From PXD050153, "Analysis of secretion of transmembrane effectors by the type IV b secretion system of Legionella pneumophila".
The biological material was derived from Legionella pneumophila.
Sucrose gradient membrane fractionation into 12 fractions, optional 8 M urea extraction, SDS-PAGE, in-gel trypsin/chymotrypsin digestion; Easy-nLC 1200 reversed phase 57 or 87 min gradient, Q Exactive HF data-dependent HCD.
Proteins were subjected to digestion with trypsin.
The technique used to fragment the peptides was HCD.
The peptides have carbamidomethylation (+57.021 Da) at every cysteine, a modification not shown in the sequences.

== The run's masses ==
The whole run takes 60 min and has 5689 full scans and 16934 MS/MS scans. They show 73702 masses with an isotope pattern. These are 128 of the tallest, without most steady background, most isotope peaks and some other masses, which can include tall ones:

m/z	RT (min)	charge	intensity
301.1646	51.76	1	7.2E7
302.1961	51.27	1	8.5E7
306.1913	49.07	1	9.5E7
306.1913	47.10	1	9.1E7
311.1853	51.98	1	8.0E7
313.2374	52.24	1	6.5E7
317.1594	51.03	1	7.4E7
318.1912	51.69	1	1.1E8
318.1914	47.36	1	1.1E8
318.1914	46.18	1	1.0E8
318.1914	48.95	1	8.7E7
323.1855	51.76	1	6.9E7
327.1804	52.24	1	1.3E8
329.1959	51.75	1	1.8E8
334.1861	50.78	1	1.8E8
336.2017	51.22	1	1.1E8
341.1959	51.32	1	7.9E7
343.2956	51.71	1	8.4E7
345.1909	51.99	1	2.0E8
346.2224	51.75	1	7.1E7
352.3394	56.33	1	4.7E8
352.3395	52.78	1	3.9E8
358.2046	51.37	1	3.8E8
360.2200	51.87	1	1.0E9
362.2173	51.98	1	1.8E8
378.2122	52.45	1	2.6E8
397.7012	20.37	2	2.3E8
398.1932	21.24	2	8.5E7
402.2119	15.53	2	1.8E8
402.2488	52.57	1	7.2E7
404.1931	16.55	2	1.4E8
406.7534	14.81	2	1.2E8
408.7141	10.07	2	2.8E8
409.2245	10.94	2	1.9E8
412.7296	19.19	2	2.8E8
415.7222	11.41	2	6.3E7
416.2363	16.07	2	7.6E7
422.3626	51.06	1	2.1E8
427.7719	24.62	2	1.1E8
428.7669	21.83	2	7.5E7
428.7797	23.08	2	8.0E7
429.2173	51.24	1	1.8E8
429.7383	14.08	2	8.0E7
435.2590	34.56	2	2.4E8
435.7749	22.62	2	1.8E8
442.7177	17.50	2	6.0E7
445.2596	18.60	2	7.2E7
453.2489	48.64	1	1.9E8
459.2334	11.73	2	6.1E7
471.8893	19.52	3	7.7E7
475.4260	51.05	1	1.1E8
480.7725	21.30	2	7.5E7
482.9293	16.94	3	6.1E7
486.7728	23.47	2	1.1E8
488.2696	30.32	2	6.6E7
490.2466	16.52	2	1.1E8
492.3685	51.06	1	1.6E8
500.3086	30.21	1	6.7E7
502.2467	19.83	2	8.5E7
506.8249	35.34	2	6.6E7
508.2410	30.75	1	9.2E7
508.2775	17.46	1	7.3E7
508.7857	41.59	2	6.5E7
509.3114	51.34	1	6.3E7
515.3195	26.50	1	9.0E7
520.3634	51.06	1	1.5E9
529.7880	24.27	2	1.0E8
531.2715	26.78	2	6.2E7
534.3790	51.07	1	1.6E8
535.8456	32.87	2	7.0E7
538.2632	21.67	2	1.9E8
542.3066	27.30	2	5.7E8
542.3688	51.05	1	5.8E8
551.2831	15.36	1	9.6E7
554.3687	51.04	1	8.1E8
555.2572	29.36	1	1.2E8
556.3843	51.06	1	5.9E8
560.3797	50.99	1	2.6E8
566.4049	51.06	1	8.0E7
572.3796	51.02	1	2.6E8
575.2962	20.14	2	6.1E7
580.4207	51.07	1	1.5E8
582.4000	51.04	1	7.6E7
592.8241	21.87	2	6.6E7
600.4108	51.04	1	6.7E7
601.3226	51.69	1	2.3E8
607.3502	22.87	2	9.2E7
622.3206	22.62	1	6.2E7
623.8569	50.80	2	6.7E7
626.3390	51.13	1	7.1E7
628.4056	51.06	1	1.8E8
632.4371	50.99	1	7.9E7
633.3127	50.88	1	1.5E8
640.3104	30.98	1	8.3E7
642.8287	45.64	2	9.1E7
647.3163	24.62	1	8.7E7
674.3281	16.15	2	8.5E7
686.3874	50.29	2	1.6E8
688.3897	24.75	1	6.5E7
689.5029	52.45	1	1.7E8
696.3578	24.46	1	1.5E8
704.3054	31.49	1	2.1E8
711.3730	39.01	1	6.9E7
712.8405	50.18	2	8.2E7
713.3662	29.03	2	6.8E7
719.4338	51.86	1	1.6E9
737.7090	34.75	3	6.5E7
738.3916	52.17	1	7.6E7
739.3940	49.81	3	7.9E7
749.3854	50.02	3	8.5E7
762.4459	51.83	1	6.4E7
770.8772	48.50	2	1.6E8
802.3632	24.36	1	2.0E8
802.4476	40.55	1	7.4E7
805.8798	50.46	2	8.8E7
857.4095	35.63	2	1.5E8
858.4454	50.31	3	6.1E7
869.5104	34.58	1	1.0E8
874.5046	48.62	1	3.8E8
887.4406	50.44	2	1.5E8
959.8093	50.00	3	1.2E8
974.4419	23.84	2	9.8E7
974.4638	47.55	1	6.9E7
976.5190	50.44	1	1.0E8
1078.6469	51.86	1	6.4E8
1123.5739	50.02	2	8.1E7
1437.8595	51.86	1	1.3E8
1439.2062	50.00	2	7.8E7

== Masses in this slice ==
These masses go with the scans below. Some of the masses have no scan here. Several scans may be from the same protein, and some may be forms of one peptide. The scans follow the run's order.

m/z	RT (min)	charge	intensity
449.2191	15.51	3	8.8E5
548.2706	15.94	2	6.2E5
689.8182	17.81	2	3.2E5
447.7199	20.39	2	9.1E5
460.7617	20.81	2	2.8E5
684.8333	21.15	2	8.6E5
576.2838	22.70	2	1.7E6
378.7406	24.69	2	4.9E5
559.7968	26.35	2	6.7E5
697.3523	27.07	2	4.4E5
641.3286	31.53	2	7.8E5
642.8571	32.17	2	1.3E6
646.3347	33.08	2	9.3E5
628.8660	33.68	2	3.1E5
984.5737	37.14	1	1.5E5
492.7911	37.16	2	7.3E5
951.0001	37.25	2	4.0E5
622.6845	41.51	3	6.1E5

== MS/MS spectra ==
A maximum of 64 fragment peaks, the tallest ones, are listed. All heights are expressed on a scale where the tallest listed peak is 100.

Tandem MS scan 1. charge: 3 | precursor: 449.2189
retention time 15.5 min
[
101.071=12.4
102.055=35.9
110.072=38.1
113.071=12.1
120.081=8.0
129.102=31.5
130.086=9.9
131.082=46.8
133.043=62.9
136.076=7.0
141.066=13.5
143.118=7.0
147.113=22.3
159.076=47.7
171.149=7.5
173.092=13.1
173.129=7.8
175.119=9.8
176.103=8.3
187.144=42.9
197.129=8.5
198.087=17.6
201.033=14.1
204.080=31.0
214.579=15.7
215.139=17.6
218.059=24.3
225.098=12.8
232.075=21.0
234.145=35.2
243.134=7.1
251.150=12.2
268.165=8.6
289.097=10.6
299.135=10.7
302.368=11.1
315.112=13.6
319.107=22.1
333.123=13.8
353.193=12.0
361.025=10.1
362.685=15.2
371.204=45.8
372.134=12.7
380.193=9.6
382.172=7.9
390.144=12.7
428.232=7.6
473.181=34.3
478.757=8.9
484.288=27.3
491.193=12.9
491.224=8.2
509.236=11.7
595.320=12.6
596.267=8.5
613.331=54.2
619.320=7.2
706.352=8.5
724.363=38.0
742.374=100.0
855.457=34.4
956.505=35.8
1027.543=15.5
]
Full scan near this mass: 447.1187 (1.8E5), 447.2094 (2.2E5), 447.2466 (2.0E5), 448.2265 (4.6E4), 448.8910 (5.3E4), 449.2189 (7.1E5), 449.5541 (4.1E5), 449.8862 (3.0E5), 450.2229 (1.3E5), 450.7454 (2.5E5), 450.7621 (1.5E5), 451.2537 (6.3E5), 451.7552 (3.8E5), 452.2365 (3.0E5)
What each peak is:
| m/z | ion |
|---|---|
| 147.113 | y(1) |
| 234.145 | y(2) |
| 371.204 | y(3) |
| 484.288 | y(4) |
| 613.331 | y(5) |
| 742.374 | y(6) |
| 855.457 | y(7) |
| 428.232 | y(7)++ |
| 956.505 | y(8) |
| 478.757 | y(8)++ |
| 1027.543 | y(9) |
| 159.076 | b(2) |
| 319.107 | b(3) |
| 390.144 | b(4) |
| 491.193 | b(5) |
| 129.102 | y(1)-H2O |
| 130.086 | y(1)-NH3 |
| 353.193 | y(3)-H2O |
| 595.320 | y(5)-H2O |
| 724.363 | y(6)-H2O |
| 362.685 | y(6)-H2O++ |
| 141.066 | b(2)-H2O |
| 372.134 | b(4)-H2O |
| 473.181 | b(5)-H2O |
| 131.082 | a(2) |
| 173.092 | internal AT |
| 187.144 | internal TI-CO |
| 197.129 | internal TI-H2O |
| 204.080 | internal CA-CO |
| 215.139 | internal TI |
| 218.059 | internal GC |
| 225.098 | internal HS |
| 232.075 | internal CA |
| 243.134 | internal IE |
| 251.150 | internal LH |
| 289.097 | internal GCA |
| 315.112 | internal CAT-H2O |
| 333.123 | internal CAT |
| 380.193 | internal ELH |
| 509.236 | internal EELH |
| 102.055 | imm(E) |
| 110.072 | imm(H) |
| 133.043 | imm(C(cam)) |
Interpretation: TGCATIEELHSK
Match probability: 0.99

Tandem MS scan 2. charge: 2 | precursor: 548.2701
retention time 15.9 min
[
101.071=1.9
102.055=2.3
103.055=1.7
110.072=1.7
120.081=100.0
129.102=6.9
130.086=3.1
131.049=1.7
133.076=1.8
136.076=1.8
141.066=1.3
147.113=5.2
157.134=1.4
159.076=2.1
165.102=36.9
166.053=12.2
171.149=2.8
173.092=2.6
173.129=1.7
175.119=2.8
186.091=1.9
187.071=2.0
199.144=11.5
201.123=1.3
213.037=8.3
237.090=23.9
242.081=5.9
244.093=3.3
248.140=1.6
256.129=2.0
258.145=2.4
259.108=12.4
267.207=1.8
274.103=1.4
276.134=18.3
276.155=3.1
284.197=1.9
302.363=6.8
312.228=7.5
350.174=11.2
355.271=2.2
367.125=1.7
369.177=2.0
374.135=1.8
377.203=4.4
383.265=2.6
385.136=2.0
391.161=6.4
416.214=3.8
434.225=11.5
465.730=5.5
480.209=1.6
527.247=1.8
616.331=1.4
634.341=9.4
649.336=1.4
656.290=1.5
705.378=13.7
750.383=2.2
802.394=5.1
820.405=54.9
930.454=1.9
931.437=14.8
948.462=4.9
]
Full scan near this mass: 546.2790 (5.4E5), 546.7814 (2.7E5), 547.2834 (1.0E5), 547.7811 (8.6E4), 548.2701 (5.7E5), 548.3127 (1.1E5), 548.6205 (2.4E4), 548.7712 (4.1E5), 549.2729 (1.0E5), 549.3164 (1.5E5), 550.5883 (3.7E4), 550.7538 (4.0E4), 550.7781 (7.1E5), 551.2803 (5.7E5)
What each peak is:
| m/z | ion |
|---|---|
| 147.113 | y(1) |
| 276.155 | y(2) |
| 377.203 | y(3) |
| 434.225 | y(4) |
| 634.341 | y(6) |
| 705.378 | y(7) |
| 820.405 | y(8) |
| 948.462 | y(9) |
| 276.134 | b(2) |
| 391.161 | b(3) |
| 129.102 | y(1)-H2O |
| 130.086 | y(1)-NH3 |
| 258.145 | y(2)-H2O |
| 416.214 | y(4)-H2O |
| 616.331 | y(6)-H2O |
| 802.394 | y(8)-H2O |
| 930.454 | y(9)-H2O |
| 931.437 | y(9)-NH3 |
| 465.730 | y(9)-H2O++ |
| 259.108 | b(2)-NH3 |
| 374.135 | b(3)-NH3 |
| 248.140 | a(2) |
| 141.066 | internal AS-H2O |
| 159.076 | internal AS |
| 173.129 | internal SL-CO |
| 187.071 | internal DA |
| 201.123 | internal SL |
| 244.093 | internal QD |
| 274.103 | internal DAS |
| 101.071 | imm(Q) |
| 102.055 | imm(E) |
| 120.081 | imm(F) |
Interpretation: FQDASLGTEK
Match probability: 0.99

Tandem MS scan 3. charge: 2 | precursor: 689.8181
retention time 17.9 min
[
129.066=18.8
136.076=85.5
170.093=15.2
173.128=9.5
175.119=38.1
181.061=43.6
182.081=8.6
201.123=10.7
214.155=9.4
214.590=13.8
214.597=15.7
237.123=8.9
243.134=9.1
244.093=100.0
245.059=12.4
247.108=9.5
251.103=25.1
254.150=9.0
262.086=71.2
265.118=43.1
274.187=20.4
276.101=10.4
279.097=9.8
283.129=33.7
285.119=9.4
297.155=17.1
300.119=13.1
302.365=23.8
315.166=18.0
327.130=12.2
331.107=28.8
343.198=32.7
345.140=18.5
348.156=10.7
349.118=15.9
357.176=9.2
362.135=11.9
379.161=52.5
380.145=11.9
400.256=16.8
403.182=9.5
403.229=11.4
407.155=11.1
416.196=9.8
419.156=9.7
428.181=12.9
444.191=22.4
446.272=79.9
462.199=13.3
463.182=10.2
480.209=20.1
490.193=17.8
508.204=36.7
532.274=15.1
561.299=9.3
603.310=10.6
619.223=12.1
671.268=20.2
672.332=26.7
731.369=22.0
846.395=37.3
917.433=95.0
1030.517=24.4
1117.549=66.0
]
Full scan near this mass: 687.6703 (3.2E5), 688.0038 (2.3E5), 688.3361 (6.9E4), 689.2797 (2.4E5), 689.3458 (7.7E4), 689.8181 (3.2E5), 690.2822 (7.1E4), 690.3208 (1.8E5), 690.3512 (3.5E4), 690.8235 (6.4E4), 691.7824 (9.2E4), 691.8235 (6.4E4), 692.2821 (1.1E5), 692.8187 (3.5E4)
What each peak is:
| m/z | ion |
|---|---|
| 175.119 | y(1) |
| 274.187 | y(2) |
| 403.229 | y(3) |
| 532.274 | y(4) |
| 603.310 | y(5) |
| 731.369 | y(6) |
| 846.395 | y(7) |
| 917.433 | y(8) |
| 1030.517 | y(9) |
| 1117.549 | y(10) |
| 262.086 | b(2) |
| 349.118 | b(3) |
| 462.199 | b(4) |
| 245.059 | b(2)-NH3 |
| 285.119 | b(3)-CH4SO |
| 331.107 | b(3)-H2O |
| 444.191 | b(4)-H2O |
| 348.156 | internal M(+15.99)SI |
Interpretation: NM(+15.99)SIADQAEEVR
Match probability: 0.99

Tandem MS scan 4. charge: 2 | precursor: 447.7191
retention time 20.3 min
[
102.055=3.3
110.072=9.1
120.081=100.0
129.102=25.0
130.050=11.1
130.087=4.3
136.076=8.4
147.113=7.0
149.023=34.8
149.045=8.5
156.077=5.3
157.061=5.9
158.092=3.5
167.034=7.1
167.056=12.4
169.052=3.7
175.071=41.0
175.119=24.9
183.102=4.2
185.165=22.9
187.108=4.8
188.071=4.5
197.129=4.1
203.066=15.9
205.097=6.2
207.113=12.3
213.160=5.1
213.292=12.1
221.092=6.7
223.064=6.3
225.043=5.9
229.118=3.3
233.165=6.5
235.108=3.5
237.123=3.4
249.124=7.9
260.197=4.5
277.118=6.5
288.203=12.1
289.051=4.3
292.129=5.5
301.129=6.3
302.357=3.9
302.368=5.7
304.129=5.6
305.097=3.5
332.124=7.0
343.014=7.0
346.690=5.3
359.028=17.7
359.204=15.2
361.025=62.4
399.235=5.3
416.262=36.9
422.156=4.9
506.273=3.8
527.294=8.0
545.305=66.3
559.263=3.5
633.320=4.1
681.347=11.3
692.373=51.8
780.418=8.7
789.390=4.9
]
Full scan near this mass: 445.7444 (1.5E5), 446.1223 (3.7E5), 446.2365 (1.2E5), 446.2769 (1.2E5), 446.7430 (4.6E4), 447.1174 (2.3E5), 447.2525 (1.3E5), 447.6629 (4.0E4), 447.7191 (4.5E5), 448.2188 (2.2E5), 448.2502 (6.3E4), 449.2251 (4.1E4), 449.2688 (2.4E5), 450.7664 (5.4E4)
What each peak is:
| m/z | ion |
|---|---|
| 175.119 | y(1) |
| 288.203 | y(2) |
| 416.262 | y(3) |
| 545.305 | y(4) |
| 692.373 | y(5) |
| 346.690 | y(5)++ |
| 203.066 | b(2) |
| 158.092 | y(1)-NH3 |
| 399.235 | y(3)-NH3 |
| 527.294 | y(4)-H2O |
| 332.124 | b(3)-H2O |
| 175.071 | a(2) |
| 207.113 | internal SF-CO |
| 235.108 | internal SF |
| 249.124 | internal FE-CO |
| 277.118 | internal FE |
| 102.055 | imm(E) |
| 120.081 | imm(F) |
Interpretation: DSFEQLR
Match probability: 0.99

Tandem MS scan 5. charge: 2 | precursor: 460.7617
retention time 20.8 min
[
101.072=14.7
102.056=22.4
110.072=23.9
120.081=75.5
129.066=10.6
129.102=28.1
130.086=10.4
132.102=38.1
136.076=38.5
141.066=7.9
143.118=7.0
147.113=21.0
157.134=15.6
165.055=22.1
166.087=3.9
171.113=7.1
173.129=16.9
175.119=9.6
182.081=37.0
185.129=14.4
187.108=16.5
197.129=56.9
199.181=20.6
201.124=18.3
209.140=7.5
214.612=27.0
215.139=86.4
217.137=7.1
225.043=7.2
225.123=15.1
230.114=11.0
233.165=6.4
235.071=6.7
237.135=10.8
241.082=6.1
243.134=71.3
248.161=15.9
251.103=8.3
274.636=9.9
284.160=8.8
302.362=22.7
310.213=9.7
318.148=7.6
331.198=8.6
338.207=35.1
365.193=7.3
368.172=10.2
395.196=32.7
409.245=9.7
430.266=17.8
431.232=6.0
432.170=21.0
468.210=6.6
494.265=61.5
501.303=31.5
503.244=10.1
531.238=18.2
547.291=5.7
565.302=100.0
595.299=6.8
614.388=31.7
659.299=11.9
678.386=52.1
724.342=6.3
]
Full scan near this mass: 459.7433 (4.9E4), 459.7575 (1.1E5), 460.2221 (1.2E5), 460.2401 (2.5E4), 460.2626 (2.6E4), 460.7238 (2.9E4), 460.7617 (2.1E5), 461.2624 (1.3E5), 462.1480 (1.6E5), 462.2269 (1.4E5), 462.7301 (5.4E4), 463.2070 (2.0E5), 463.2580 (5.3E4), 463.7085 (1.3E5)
What each peak is:
| m/z | ion |
|---|---|
| 147.113 | y(1) |
| 248.161 | y(2) |
| 395.196 | y(3) |
| 494.265 | y(4) |
| 565.302 | y(5) |
| 678.386 | y(6) |
| 243.134 | b(2) |
| 129.102 | y(1)-H2O |
| 130.086 | y(1)-NH3 |
| 331.198 | y(3)-CH4SO |
| 430.266 | y(4)-CH4SO |
| 501.303 | y(5)-CH4SO |
| 547.291 | y(5)-H2O |
| 614.388 | y(6)-CH4SO |
| 225.123 | b(2)-H2O |
| 338.207 | b(3)-H2O |
| 409.245 | b(4)-H2O |
| 102.056 | a(1) |
| 215.139 | a(2) |
| 143.118 | internal AV-CO |
| 157.134 | internal LA-CO |
| 171.113 | internal AV |
| 185.129 | internal LA |
| 318.148 | internal AVM(+15.99) |
| 431.232 | internal LAVM(+15.99) |
Interpretation: ELLAVM(+15.99)TK
Match probability: 0.98

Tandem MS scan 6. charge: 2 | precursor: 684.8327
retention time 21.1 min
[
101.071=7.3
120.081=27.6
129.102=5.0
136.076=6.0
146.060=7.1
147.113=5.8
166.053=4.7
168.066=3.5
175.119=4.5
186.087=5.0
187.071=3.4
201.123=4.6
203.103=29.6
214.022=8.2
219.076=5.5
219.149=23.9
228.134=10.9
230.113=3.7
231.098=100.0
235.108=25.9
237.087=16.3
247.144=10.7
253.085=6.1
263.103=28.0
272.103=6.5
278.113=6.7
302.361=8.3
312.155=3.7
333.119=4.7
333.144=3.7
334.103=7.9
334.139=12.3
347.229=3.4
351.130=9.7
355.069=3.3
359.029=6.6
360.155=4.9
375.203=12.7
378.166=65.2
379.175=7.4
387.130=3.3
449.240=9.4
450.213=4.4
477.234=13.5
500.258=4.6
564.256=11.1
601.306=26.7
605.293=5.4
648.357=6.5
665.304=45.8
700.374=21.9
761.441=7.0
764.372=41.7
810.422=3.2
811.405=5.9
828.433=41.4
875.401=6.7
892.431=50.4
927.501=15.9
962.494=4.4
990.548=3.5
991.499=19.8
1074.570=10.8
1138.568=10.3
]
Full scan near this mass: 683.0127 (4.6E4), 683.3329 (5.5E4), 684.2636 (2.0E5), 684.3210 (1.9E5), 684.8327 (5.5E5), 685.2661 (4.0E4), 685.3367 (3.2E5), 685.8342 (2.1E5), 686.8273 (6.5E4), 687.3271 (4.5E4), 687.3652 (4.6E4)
What each peak is:
| m/z | ion |
|---|---|
| 175.119 | y(1) |
| 379.175 | y(3) |
| 450.213 | y(4) |
| 564.256 | y(5) |
| 665.304 | y(6) |
| 764.372 | y(7) |
| 892.431 | y(8) |
| 991.499 | y(9) |
| 1138.568 | y(10) |
| 231.098 | b(2) |
| 378.166 | b(3) |
| 477.234 | b(4) |
| 605.293 | b(5) |
| 500.258 | y(5)-CH4SO |
| 601.306 | y(6)-CH4SO |
| 700.374 | y(7)-CH4SO |
| 828.433 | y(8)-CH4SO |
| 875.401 | y(8)-NH3 |
| 927.501 | y(9)-CH4SO |
| 1074.570 | y(10)-CH4SO |
| 360.155 | b(3)-H2O |
| 203.103 | a(2) |
| 449.240 | a(4) |
| 186.087 | internal NA |
| 201.123 | internal VT |
| 219.149 | internal FV-CO |
| 228.134 | internal VQ |
| 247.144 | internal FV |
| 375.203 | internal FVQ |
| 101.071 | imm(Q) |
| 120.081 | imm(F) |
Interpretation: TEFVQVTNAGM(+15.99)R
Match probability: 0.99

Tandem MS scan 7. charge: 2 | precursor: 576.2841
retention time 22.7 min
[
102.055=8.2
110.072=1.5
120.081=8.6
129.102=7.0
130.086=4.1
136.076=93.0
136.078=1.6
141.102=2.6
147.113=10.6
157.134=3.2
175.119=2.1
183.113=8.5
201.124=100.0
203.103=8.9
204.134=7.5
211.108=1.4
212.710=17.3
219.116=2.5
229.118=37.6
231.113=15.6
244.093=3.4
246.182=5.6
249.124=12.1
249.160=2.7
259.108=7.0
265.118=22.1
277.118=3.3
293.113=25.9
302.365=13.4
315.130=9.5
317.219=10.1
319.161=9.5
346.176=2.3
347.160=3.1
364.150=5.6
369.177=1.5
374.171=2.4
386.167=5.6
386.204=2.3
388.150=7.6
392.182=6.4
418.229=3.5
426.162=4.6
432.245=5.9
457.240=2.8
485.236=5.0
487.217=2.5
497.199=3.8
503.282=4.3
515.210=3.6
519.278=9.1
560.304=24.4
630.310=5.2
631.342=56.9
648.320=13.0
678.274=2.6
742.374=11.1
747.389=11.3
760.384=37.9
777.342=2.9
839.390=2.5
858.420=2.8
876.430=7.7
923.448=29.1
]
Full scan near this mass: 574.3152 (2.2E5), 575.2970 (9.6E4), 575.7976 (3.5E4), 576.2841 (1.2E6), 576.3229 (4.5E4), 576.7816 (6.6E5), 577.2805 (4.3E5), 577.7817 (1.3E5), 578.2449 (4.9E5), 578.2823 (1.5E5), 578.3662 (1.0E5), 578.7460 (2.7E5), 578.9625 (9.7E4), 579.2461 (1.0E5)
What each peak is:
| m/z | ion |
|---|---|
| 147.113 | y(1) |
| 246.182 | y(2) |
| 317.219 | y(3) |
| 432.245 | y(4) |
| 503.282 | y(5) |
| 560.304 | y(6) |
| 631.342 | y(7) |
| 760.384 | y(8) |
| 923.448 | y(9) |
| 229.118 | b(2) |
| 392.182 | b(3) |
| 129.102 | y(1)-H2O |
| 130.086 | y(1)-NH3 |
| 742.374 | y(8)-H2O |
| 211.108 | b(2)-H2O |
| 374.171 | b(3)-H2O |
| 201.124 | a(2) |
| 244.093 | internal GAD |
| 265.118 | internal YE-CO |
| 293.113 | internal YE |
| 315.130 | internal AGAD |
| 364.150 | internal YEA |
| 102.055 | imm(E) |
| 136.076 | imm(Y) |
Interpretation: DLYEAGADAVK
Match probability: 0.99
Looks chimeric with: EFEVETVDGK (2+, m/z 576.78): y(2) 204.134, b(2) 277.118, y(3) 319.161, y(4) 418.229, y(5) 519.278, y(6) 648.320, y(7) 747.389, y(8) 876.430

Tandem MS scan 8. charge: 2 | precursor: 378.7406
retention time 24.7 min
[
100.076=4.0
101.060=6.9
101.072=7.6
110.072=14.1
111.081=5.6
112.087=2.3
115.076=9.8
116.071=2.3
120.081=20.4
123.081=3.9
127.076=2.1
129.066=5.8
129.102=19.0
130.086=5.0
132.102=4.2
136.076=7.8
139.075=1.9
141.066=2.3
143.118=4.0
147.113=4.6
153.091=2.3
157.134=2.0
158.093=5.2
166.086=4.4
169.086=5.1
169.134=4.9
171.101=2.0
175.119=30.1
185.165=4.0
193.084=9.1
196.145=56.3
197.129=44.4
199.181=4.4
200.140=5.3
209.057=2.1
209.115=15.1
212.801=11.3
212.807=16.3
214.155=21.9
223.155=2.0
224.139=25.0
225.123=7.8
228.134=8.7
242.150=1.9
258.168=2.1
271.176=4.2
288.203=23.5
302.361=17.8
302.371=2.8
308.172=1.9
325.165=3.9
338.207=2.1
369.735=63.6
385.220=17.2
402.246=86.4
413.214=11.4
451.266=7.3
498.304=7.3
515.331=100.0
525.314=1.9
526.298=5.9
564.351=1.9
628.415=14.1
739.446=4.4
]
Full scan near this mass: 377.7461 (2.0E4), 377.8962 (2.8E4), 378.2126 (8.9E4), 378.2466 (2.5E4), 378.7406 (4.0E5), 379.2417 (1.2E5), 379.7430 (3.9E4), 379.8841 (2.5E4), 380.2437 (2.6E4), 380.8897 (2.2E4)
What each peak is:
| m/z | ion |
|---|---|
| 175.119 | y(1) |
| 288.203 | y(2) |
| 402.246 | y(4) |
| 515.331 | y(5) |
| 258.168 | y(5)++ |
| 628.415 | y(6) |
| 242.150 | b(2) |
| 158.093 | y(1)-NH3 |
| 271.176 | y(2)-NH3 |
| 385.220 | y(4)-NH3 |
| 498.304 | y(5)-NH3 |
| 224.139 | b(2)-H2O |
| 225.123 | b(2)-NH3 |
| 338.207 | b(3)-NH3 |
| 451.266 | b(5)-H2O |
| 564.351 | b(6)-H2O |
| 101.072 | a(1) |
| 214.155 | a(2) |
| 369.735 | p-H2O++ |
| 228.134 | internal LGG |
| 112.087 | imm(R-NH3) |
Interpretation: QLLGGLR
Match probability: 0.99

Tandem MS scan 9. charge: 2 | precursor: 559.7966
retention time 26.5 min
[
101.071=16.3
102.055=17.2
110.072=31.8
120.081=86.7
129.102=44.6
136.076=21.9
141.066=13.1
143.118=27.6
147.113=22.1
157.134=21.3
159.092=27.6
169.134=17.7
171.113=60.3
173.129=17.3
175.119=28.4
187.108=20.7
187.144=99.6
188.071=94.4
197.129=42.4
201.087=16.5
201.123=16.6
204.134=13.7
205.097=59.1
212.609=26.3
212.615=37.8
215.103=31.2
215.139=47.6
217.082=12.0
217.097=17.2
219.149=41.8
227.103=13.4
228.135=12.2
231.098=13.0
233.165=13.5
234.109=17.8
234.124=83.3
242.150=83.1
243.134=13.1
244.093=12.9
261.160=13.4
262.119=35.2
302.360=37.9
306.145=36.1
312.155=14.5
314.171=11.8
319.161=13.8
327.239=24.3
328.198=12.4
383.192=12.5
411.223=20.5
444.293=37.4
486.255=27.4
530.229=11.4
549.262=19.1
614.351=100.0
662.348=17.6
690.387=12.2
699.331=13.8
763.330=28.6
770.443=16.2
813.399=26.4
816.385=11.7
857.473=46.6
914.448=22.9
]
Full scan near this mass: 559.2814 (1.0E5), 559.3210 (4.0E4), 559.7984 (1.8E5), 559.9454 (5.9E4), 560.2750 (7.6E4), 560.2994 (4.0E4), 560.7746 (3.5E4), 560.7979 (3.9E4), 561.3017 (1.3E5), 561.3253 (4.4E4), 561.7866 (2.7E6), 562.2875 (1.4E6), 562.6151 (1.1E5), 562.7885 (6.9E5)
What each peak is:
| m/z | ion |
|---|---|
| 147.113 | y(1) |
| 204.134 | y(2) |
| 319.161 | y(3) |
| 614.351 | y(6) |
| 770.443 | y(8) |
| 857.473 | y(9) |
| 262.119 | b(2) |
| 129.102 | y(1)-H2O |
| 187.108 | y(2)-NH3 |
| 234.124 | a(2) |
| 314.171 | internal VVD |
| 411.223 | internal PVVD |
| 120.081 | imm(F) |
Interpretation: NFSGVPVVDGK
Match probability: 0.99

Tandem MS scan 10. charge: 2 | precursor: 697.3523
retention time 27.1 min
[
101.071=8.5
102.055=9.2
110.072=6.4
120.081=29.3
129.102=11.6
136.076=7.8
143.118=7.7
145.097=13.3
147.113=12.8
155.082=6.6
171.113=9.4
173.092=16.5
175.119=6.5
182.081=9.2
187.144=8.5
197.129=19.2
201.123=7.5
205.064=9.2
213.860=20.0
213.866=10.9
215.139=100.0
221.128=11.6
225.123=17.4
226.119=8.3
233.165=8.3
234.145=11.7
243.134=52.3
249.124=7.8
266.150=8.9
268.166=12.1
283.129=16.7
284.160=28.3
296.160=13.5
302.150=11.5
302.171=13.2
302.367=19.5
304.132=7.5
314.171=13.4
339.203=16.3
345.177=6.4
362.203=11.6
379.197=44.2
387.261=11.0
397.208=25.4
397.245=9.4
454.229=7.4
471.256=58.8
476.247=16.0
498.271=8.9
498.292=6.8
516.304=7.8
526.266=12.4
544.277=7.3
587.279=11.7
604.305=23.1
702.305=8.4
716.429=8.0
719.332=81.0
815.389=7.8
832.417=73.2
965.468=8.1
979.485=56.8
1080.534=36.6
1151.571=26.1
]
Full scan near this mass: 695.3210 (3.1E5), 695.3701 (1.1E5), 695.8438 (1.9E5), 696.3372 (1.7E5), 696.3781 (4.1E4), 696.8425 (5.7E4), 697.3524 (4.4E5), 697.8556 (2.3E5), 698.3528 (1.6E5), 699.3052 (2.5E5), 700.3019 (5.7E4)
What each peak is:
| m/z | ion |
|---|---|
| 147.113 | y(1) |
| 234.145 | y(2) |
| 362.203 | y(3) |
| 476.247 | y(4) |
| 604.305 | y(5) |
| 719.332 | y(6) |
| 832.417 | y(7) |
| 979.485 | y(8) |
| 1080.534 | y(9) |
| 1151.571 | y(10) |
| 243.134 | b(2) |
| 314.171 | b(3) |
| 129.102 | y(1)-H2O |
| 345.177 | y(3)-NH3 |
| 587.279 | y(5)-NH3 |
| 702.305 | y(6)-NH3 |
| 815.389 | y(7)-NH3 |
| 225.123 | b(2)-H2O |
| 296.160 | b(3)-H2O |
| 397.208 | b(4)-H2O |
| 544.277 | b(5)-H2O |
| 102.055 | a(1) |
| 215.139 | a(2) |
| 145.097 | internal AT-CO |
| 155.082 | internal AT-H2O |
| 173.092 | internal AT |
| 221.128 | internal TF-CO |
| 249.124 | internal TF |
| 101.071 | imm(Q) |
| 120.081 | imm(F) |
Interpretation: ELATFLDQNQSK
Match probability: 0.50
Not ruled out: ELATFIDQNQSK, probability 0.50
I/L variants: identical fragment masses.

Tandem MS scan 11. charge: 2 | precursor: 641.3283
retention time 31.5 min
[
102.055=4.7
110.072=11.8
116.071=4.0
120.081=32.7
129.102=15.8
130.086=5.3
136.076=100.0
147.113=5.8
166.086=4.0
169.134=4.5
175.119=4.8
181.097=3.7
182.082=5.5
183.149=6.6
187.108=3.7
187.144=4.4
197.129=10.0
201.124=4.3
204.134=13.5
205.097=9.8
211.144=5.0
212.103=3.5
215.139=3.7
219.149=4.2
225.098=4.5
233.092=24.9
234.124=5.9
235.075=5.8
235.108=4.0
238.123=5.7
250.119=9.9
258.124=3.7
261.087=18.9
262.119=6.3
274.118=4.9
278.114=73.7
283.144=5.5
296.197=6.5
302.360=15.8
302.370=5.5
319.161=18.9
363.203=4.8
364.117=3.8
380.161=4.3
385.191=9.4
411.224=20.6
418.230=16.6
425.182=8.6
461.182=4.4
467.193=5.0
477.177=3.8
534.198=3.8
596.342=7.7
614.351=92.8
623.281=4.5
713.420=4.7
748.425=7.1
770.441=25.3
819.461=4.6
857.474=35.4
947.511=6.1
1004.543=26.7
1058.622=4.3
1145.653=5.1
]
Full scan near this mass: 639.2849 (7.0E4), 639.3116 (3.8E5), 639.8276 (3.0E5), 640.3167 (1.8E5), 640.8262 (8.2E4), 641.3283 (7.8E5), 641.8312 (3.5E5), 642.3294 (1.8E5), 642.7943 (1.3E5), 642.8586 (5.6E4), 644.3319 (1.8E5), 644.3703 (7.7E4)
Against scan 9, this peptide measures about 163.06 Da heavier. Shared peaks include scan 9's y(1), y(2), y(3), y(6), y(8) and y(9). Moved by the same mass: scan 9's b(2) to 425.182 (b(3) here).
What each peak is:
| m/z | ion |
|---|---|
| 147.113 | y(1) |
| 204.134 | y(2) |
| 319.161 | y(3) |
| 418.230 | y(4) |
| 614.351 | y(6) |
| 713.420 | y(7) |
| 770.441 | y(8) |
| 857.474 | y(9) |
| 1004.543 | y(10) |
| 278.114 | b(2) |
| 425.182 | b(3) |
| 129.102 | y(1)-H2O |
| 130.086 | y(1)-NH3 |
| 187.108 | y(2)-NH3 |
| 596.342 | y(6)-H2O |
| 261.087 | b(2)-NH3 |
| 250.119 | a(2) |
| 169.134 | internal VP-CO |
| 197.129 | internal VP |
| 234.124 | internal NF-CO |
| 235.108 | internal FS |
| 262.119 | internal NF |
| 296.197 | internal VPV |
| 411.224 | internal PVVD |
| 120.081 | imm(F) |
| 136.076 | imm(Y) |
Interpretation: YNFSGVPVVDGK
Match probability: 0.99

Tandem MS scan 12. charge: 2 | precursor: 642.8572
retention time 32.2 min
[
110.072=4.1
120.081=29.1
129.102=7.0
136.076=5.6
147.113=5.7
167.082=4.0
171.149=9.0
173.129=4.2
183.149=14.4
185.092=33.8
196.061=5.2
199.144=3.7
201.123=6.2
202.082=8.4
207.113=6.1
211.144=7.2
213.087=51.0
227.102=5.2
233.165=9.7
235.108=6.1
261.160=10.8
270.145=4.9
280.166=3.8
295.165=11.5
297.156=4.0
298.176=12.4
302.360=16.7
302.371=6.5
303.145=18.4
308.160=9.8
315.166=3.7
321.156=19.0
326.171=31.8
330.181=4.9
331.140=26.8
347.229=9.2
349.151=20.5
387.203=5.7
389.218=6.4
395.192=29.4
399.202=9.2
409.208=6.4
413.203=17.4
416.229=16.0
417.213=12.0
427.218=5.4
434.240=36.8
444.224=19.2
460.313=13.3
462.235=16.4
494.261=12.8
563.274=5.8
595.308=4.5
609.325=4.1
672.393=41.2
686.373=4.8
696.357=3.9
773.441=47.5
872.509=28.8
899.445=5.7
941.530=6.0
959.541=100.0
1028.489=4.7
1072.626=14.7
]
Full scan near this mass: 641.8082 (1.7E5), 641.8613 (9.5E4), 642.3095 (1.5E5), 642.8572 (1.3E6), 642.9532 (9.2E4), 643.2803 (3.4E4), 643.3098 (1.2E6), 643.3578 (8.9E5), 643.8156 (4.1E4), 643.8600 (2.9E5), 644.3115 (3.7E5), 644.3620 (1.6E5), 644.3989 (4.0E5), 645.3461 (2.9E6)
What each peak is:
| m/z | ion |
|---|---|
| 147.113 | y(1) |
| 347.229 | y(3) |
| 460.313 | y(4) |
| 672.393 | y(6) |
| 773.441 | y(7) |
| 872.509 | y(8) |
| 959.541 | y(9) |
| 1072.626 | y(10) |
| 213.087 | b(2) |
| 326.171 | b(3) |
| 413.203 | b(4) |
| 129.102 | y(1)-H2O |
| 941.530 | y(9)-H2O |
| 308.160 | b(3)-H2O |
| 395.192 | b(4)-H2O |
| 494.261 | b(5)-H2O |
| 595.308 | b(6)-H2O |
| 185.092 | a(2) |
| 298.176 | a(3) |
| 173.129 | internal IS-CO |
| 183.149 | internal PI-CO |
| 201.123 | internal IS |
| 211.144 | internal PI |
| 427.218 | internal TPDL |
Interpretation: DPISVTPDLTVK
Match probability: 0.99

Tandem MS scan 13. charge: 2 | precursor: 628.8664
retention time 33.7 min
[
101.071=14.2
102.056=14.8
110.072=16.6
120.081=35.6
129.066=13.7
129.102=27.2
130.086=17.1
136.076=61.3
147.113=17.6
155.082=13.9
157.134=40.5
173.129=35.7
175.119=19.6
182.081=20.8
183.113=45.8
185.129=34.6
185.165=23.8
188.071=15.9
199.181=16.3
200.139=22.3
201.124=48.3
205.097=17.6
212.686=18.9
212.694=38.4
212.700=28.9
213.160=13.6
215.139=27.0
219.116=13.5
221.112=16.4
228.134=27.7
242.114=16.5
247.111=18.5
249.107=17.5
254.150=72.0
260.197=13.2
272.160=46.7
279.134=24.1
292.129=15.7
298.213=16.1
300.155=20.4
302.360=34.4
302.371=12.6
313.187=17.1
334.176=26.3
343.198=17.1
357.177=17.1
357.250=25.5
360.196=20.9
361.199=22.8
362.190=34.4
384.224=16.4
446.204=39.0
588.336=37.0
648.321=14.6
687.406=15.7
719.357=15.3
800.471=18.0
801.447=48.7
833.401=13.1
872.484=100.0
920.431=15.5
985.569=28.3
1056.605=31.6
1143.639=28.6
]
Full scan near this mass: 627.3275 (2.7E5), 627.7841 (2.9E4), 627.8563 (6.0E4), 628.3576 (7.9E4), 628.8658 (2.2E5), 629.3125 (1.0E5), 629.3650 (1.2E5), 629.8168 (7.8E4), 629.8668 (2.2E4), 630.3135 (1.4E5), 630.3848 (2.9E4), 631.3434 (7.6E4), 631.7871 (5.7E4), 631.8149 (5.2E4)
What each peak is:
| m/z | ion |
|---|---|
| 147.113 | y(1) |
| 260.197 | y(2) |
| 588.336 | y(5) |
| 687.406 | y(6) |
| 801.447 | y(7) |
| 872.484 | y(8) |
| 985.569 | y(9) |
| 1056.605 | y(10) |
| 1143.639 | y(11) |
| 201.124 | b(2) |
| 272.160 | b(3) |
| 129.102 | y(1)-H2O |
| 130.086 | y(1)-NH3 |
| 183.113 | b(2)-H2O |
| 254.150 | b(3)-H2O |
| 173.129 | a(2) |
| 343.198 | internal SAIA |
| 101.071 | imm(Q) |
| 102.056 | imm(E) |
Interpretation: ISAIANVAQELK
Match probability: 0.99

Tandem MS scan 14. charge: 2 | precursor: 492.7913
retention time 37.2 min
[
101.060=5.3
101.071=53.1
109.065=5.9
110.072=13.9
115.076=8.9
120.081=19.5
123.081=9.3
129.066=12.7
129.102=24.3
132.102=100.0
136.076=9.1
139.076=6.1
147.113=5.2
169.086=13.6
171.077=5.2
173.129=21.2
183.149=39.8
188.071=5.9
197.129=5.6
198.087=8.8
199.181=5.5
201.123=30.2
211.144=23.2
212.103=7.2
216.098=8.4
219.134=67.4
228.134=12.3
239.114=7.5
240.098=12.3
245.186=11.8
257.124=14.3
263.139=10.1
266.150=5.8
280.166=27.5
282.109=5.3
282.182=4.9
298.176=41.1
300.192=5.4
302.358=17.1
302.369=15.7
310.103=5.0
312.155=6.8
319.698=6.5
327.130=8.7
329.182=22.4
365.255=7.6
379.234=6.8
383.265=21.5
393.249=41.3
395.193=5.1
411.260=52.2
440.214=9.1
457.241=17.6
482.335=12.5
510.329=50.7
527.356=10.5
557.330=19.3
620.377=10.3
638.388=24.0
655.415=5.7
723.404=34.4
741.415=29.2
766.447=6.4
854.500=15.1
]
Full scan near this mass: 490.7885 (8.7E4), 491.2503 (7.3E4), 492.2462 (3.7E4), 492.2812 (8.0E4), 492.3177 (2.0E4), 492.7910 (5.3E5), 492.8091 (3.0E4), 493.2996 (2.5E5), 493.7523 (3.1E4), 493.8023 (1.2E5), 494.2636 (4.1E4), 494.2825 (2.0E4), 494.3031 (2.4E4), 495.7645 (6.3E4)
What each peak is:
| m/z | ion |
|---|---|
| 132.102 | y(1) |
| 219.134 | y(2) |
| 211.144 | b(2) |
| 298.176 | b(3) |
| 411.260 | b(4) |
| 510.329 | b(5) |
| 638.388 | b(6) |
| 766.447 | b(7) |
| 201.123 | y(2)-H2O |
| 329.182 | y(3)-H2O |
| 457.241 | y(4)-H2O |
| 280.166 | b(3)-H2O |
| 393.249 | b(4)-H2O |
| 620.377 | b(6)-H2O |
| 183.149 | a(2) |
| 383.265 | a(4) |
| 482.335 | a(5) |
| 198.087 | internal QS-H2O |
| 216.098 | internal QS |
| 228.134 | internal VQ |
| 257.124 | internal QQ |
| 282.182 | internal SIV-H2O |
| 300.192 | internal SIV |
| 101.071 | imm(Q) |
Interpretation: PLSIVQQSL
Match probability: 0.99

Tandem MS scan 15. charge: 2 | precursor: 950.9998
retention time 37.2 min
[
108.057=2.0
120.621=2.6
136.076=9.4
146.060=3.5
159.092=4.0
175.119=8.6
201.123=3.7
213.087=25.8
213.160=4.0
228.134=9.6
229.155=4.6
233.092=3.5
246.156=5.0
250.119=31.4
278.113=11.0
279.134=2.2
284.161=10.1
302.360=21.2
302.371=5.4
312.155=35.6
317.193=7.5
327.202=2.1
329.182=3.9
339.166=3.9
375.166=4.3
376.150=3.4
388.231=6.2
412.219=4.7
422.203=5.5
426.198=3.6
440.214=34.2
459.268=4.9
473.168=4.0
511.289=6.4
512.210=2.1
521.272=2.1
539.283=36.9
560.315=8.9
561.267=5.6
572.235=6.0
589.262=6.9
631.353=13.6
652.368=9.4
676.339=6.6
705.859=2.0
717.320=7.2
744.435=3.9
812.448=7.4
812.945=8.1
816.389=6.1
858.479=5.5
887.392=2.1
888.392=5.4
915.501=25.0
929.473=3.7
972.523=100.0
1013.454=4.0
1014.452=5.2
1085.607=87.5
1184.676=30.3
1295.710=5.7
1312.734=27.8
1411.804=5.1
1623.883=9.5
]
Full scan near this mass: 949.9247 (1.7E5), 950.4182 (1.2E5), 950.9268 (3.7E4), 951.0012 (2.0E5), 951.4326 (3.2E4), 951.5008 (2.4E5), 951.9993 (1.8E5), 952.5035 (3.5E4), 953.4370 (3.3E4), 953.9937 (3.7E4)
What each peak is:
| m/z | ion |
|---|---|
| 175.119 | y(1) |
| 246.156 | y(2) |
| 317.193 | y(3) |
| 388.231 | y(4) |
| 459.268 | y(5) |
| 560.315 | y(6) |
| 631.353 | y(7) |
| 744.435 | y(8) |
| 858.479 | y(9) |
| 915.501 | y(10) |
| 972.523 | y(11) |
| 1085.607 | y(12) |
| 1184.676 | y(13) |
| 1312.734 | y(14) |
| 1411.804 | y(15) |
| 1623.883 | y(17) |
| 812.448 | y(17)++ |
| 278.113 | b(2) |
| 375.166 | b(3) |
| 589.262 | b(5) |
| 717.320 | b(6) |
| 816.389 | b(7) |
| 929.473 | b(8) |
| 1295.710 | y(14)-NH3 |
| 473.168 | b(4)-NH3 |
| 572.235 | b(5)-NH3 |
| 250.119 | a(2) |
| 561.267 | a(5) |
| 213.087 | internal PD |
| 213.160 | internal VI |
| 228.134 | internal VQ |
| 312.155 | internal PDV |
| 327.202 | internal VQV |
| 376.150 | internal YPD |
| 440.214 | internal PDVQ |
| 539.283 | internal PDVQV |
| 652.368 | internal PDVQVI |
| 136.076 | imm(Y) |
| 812.945 | y(17)++ 13C |
Interpretation: NYPDVQVIGGNIATAAAAR
Match probability: 0.99

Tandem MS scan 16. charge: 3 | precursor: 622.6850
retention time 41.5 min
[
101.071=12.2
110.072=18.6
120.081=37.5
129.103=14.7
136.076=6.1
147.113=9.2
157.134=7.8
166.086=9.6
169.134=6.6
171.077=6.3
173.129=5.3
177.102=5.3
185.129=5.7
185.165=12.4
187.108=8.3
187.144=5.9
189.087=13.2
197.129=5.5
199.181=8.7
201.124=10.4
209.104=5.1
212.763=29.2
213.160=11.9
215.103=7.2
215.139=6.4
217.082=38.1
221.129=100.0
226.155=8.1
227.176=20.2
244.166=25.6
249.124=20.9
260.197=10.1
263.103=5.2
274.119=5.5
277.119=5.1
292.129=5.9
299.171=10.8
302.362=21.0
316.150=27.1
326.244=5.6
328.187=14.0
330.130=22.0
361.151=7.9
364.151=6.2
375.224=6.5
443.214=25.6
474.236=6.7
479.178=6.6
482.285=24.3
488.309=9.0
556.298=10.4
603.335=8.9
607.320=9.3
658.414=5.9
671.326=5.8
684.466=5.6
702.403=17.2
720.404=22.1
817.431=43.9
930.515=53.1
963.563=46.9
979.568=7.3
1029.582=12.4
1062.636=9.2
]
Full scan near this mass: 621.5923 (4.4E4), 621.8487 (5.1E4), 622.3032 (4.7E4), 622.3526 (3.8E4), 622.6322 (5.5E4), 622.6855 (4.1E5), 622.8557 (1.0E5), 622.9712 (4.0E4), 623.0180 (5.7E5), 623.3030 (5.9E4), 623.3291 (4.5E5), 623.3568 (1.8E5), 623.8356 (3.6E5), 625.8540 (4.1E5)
What each peak is:
| m/z | ion |
|---|---|
| 147.113 | y(1) |
| 244.166 | y(2) |
| 658.414 | y(6) |
| 963.563 | y(9) |
| 482.285 | y(9)++ |
| 1062.636 | y(10) |
| 249.124 | b(2) |
| 364.151 | b(3) |
| 479.178 | b(4) |
| 129.103 | y(1)-H2O |
| 226.155 | y(2)-H2O |
| 221.129 | a(2) |
| 326.244 | internal VLL |
| 328.187 | internal DVL |
| 330.130 | internal DDV |
| 443.214 | internal DDVL |
| 607.320 | internal PAHSTI |
| 110.072 | imm(H) |
| 120.081 | imm(F) |
Interpretation: TFDDVLLVPAHSTILPK
Match probability: 0.99

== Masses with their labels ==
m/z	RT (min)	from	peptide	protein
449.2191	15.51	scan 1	TGCATIEELHSK	guaB
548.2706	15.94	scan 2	FQDASLGTEK	guaB
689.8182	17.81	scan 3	NM(+15.99)SIADQAEEVR	guaB
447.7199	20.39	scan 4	DSFEQLR	guaB
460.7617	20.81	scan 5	ELLAVM(+15.99)TK	guaB
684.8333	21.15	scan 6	TEFVQVTNAGM(+15.99)R	guaB
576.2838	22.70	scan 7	DLYEAGADAVK	guaB
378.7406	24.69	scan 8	QLLGGLR	guaB
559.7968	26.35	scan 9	NFSGVPVVDGK	guaB
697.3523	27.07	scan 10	ELATFLDQNQSK (I or L uncertain)	legC6
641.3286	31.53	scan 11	YNFSGVPVVDGK	guaB
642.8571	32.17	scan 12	DPISVTPDLTVK	guaB
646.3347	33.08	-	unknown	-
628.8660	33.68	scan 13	ISAIANVAQELK	guaB
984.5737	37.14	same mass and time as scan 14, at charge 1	PLSIVQQSL	guaB
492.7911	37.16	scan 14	PLSIVQQSL	guaB
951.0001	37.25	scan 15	NYPDVQVIGGNIATAAAAR	guaB
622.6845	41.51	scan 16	TFDDVLLVPAHSTILPK	guaB

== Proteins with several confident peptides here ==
- Scans 1, 2, 3, 4, 5, 6, 7, 8, 9, 11, 12, 13, 14, 15 and 16: 15 peptides of Inosine-5'-monophosphate dehydrogenase (guaB, A0A2S6EYA9). These scans cover residues 2-27, 74-85, 97-128, 213-219, 267-296, 318-329, 404-413, 435-441 and 447-470 of its 490 residues.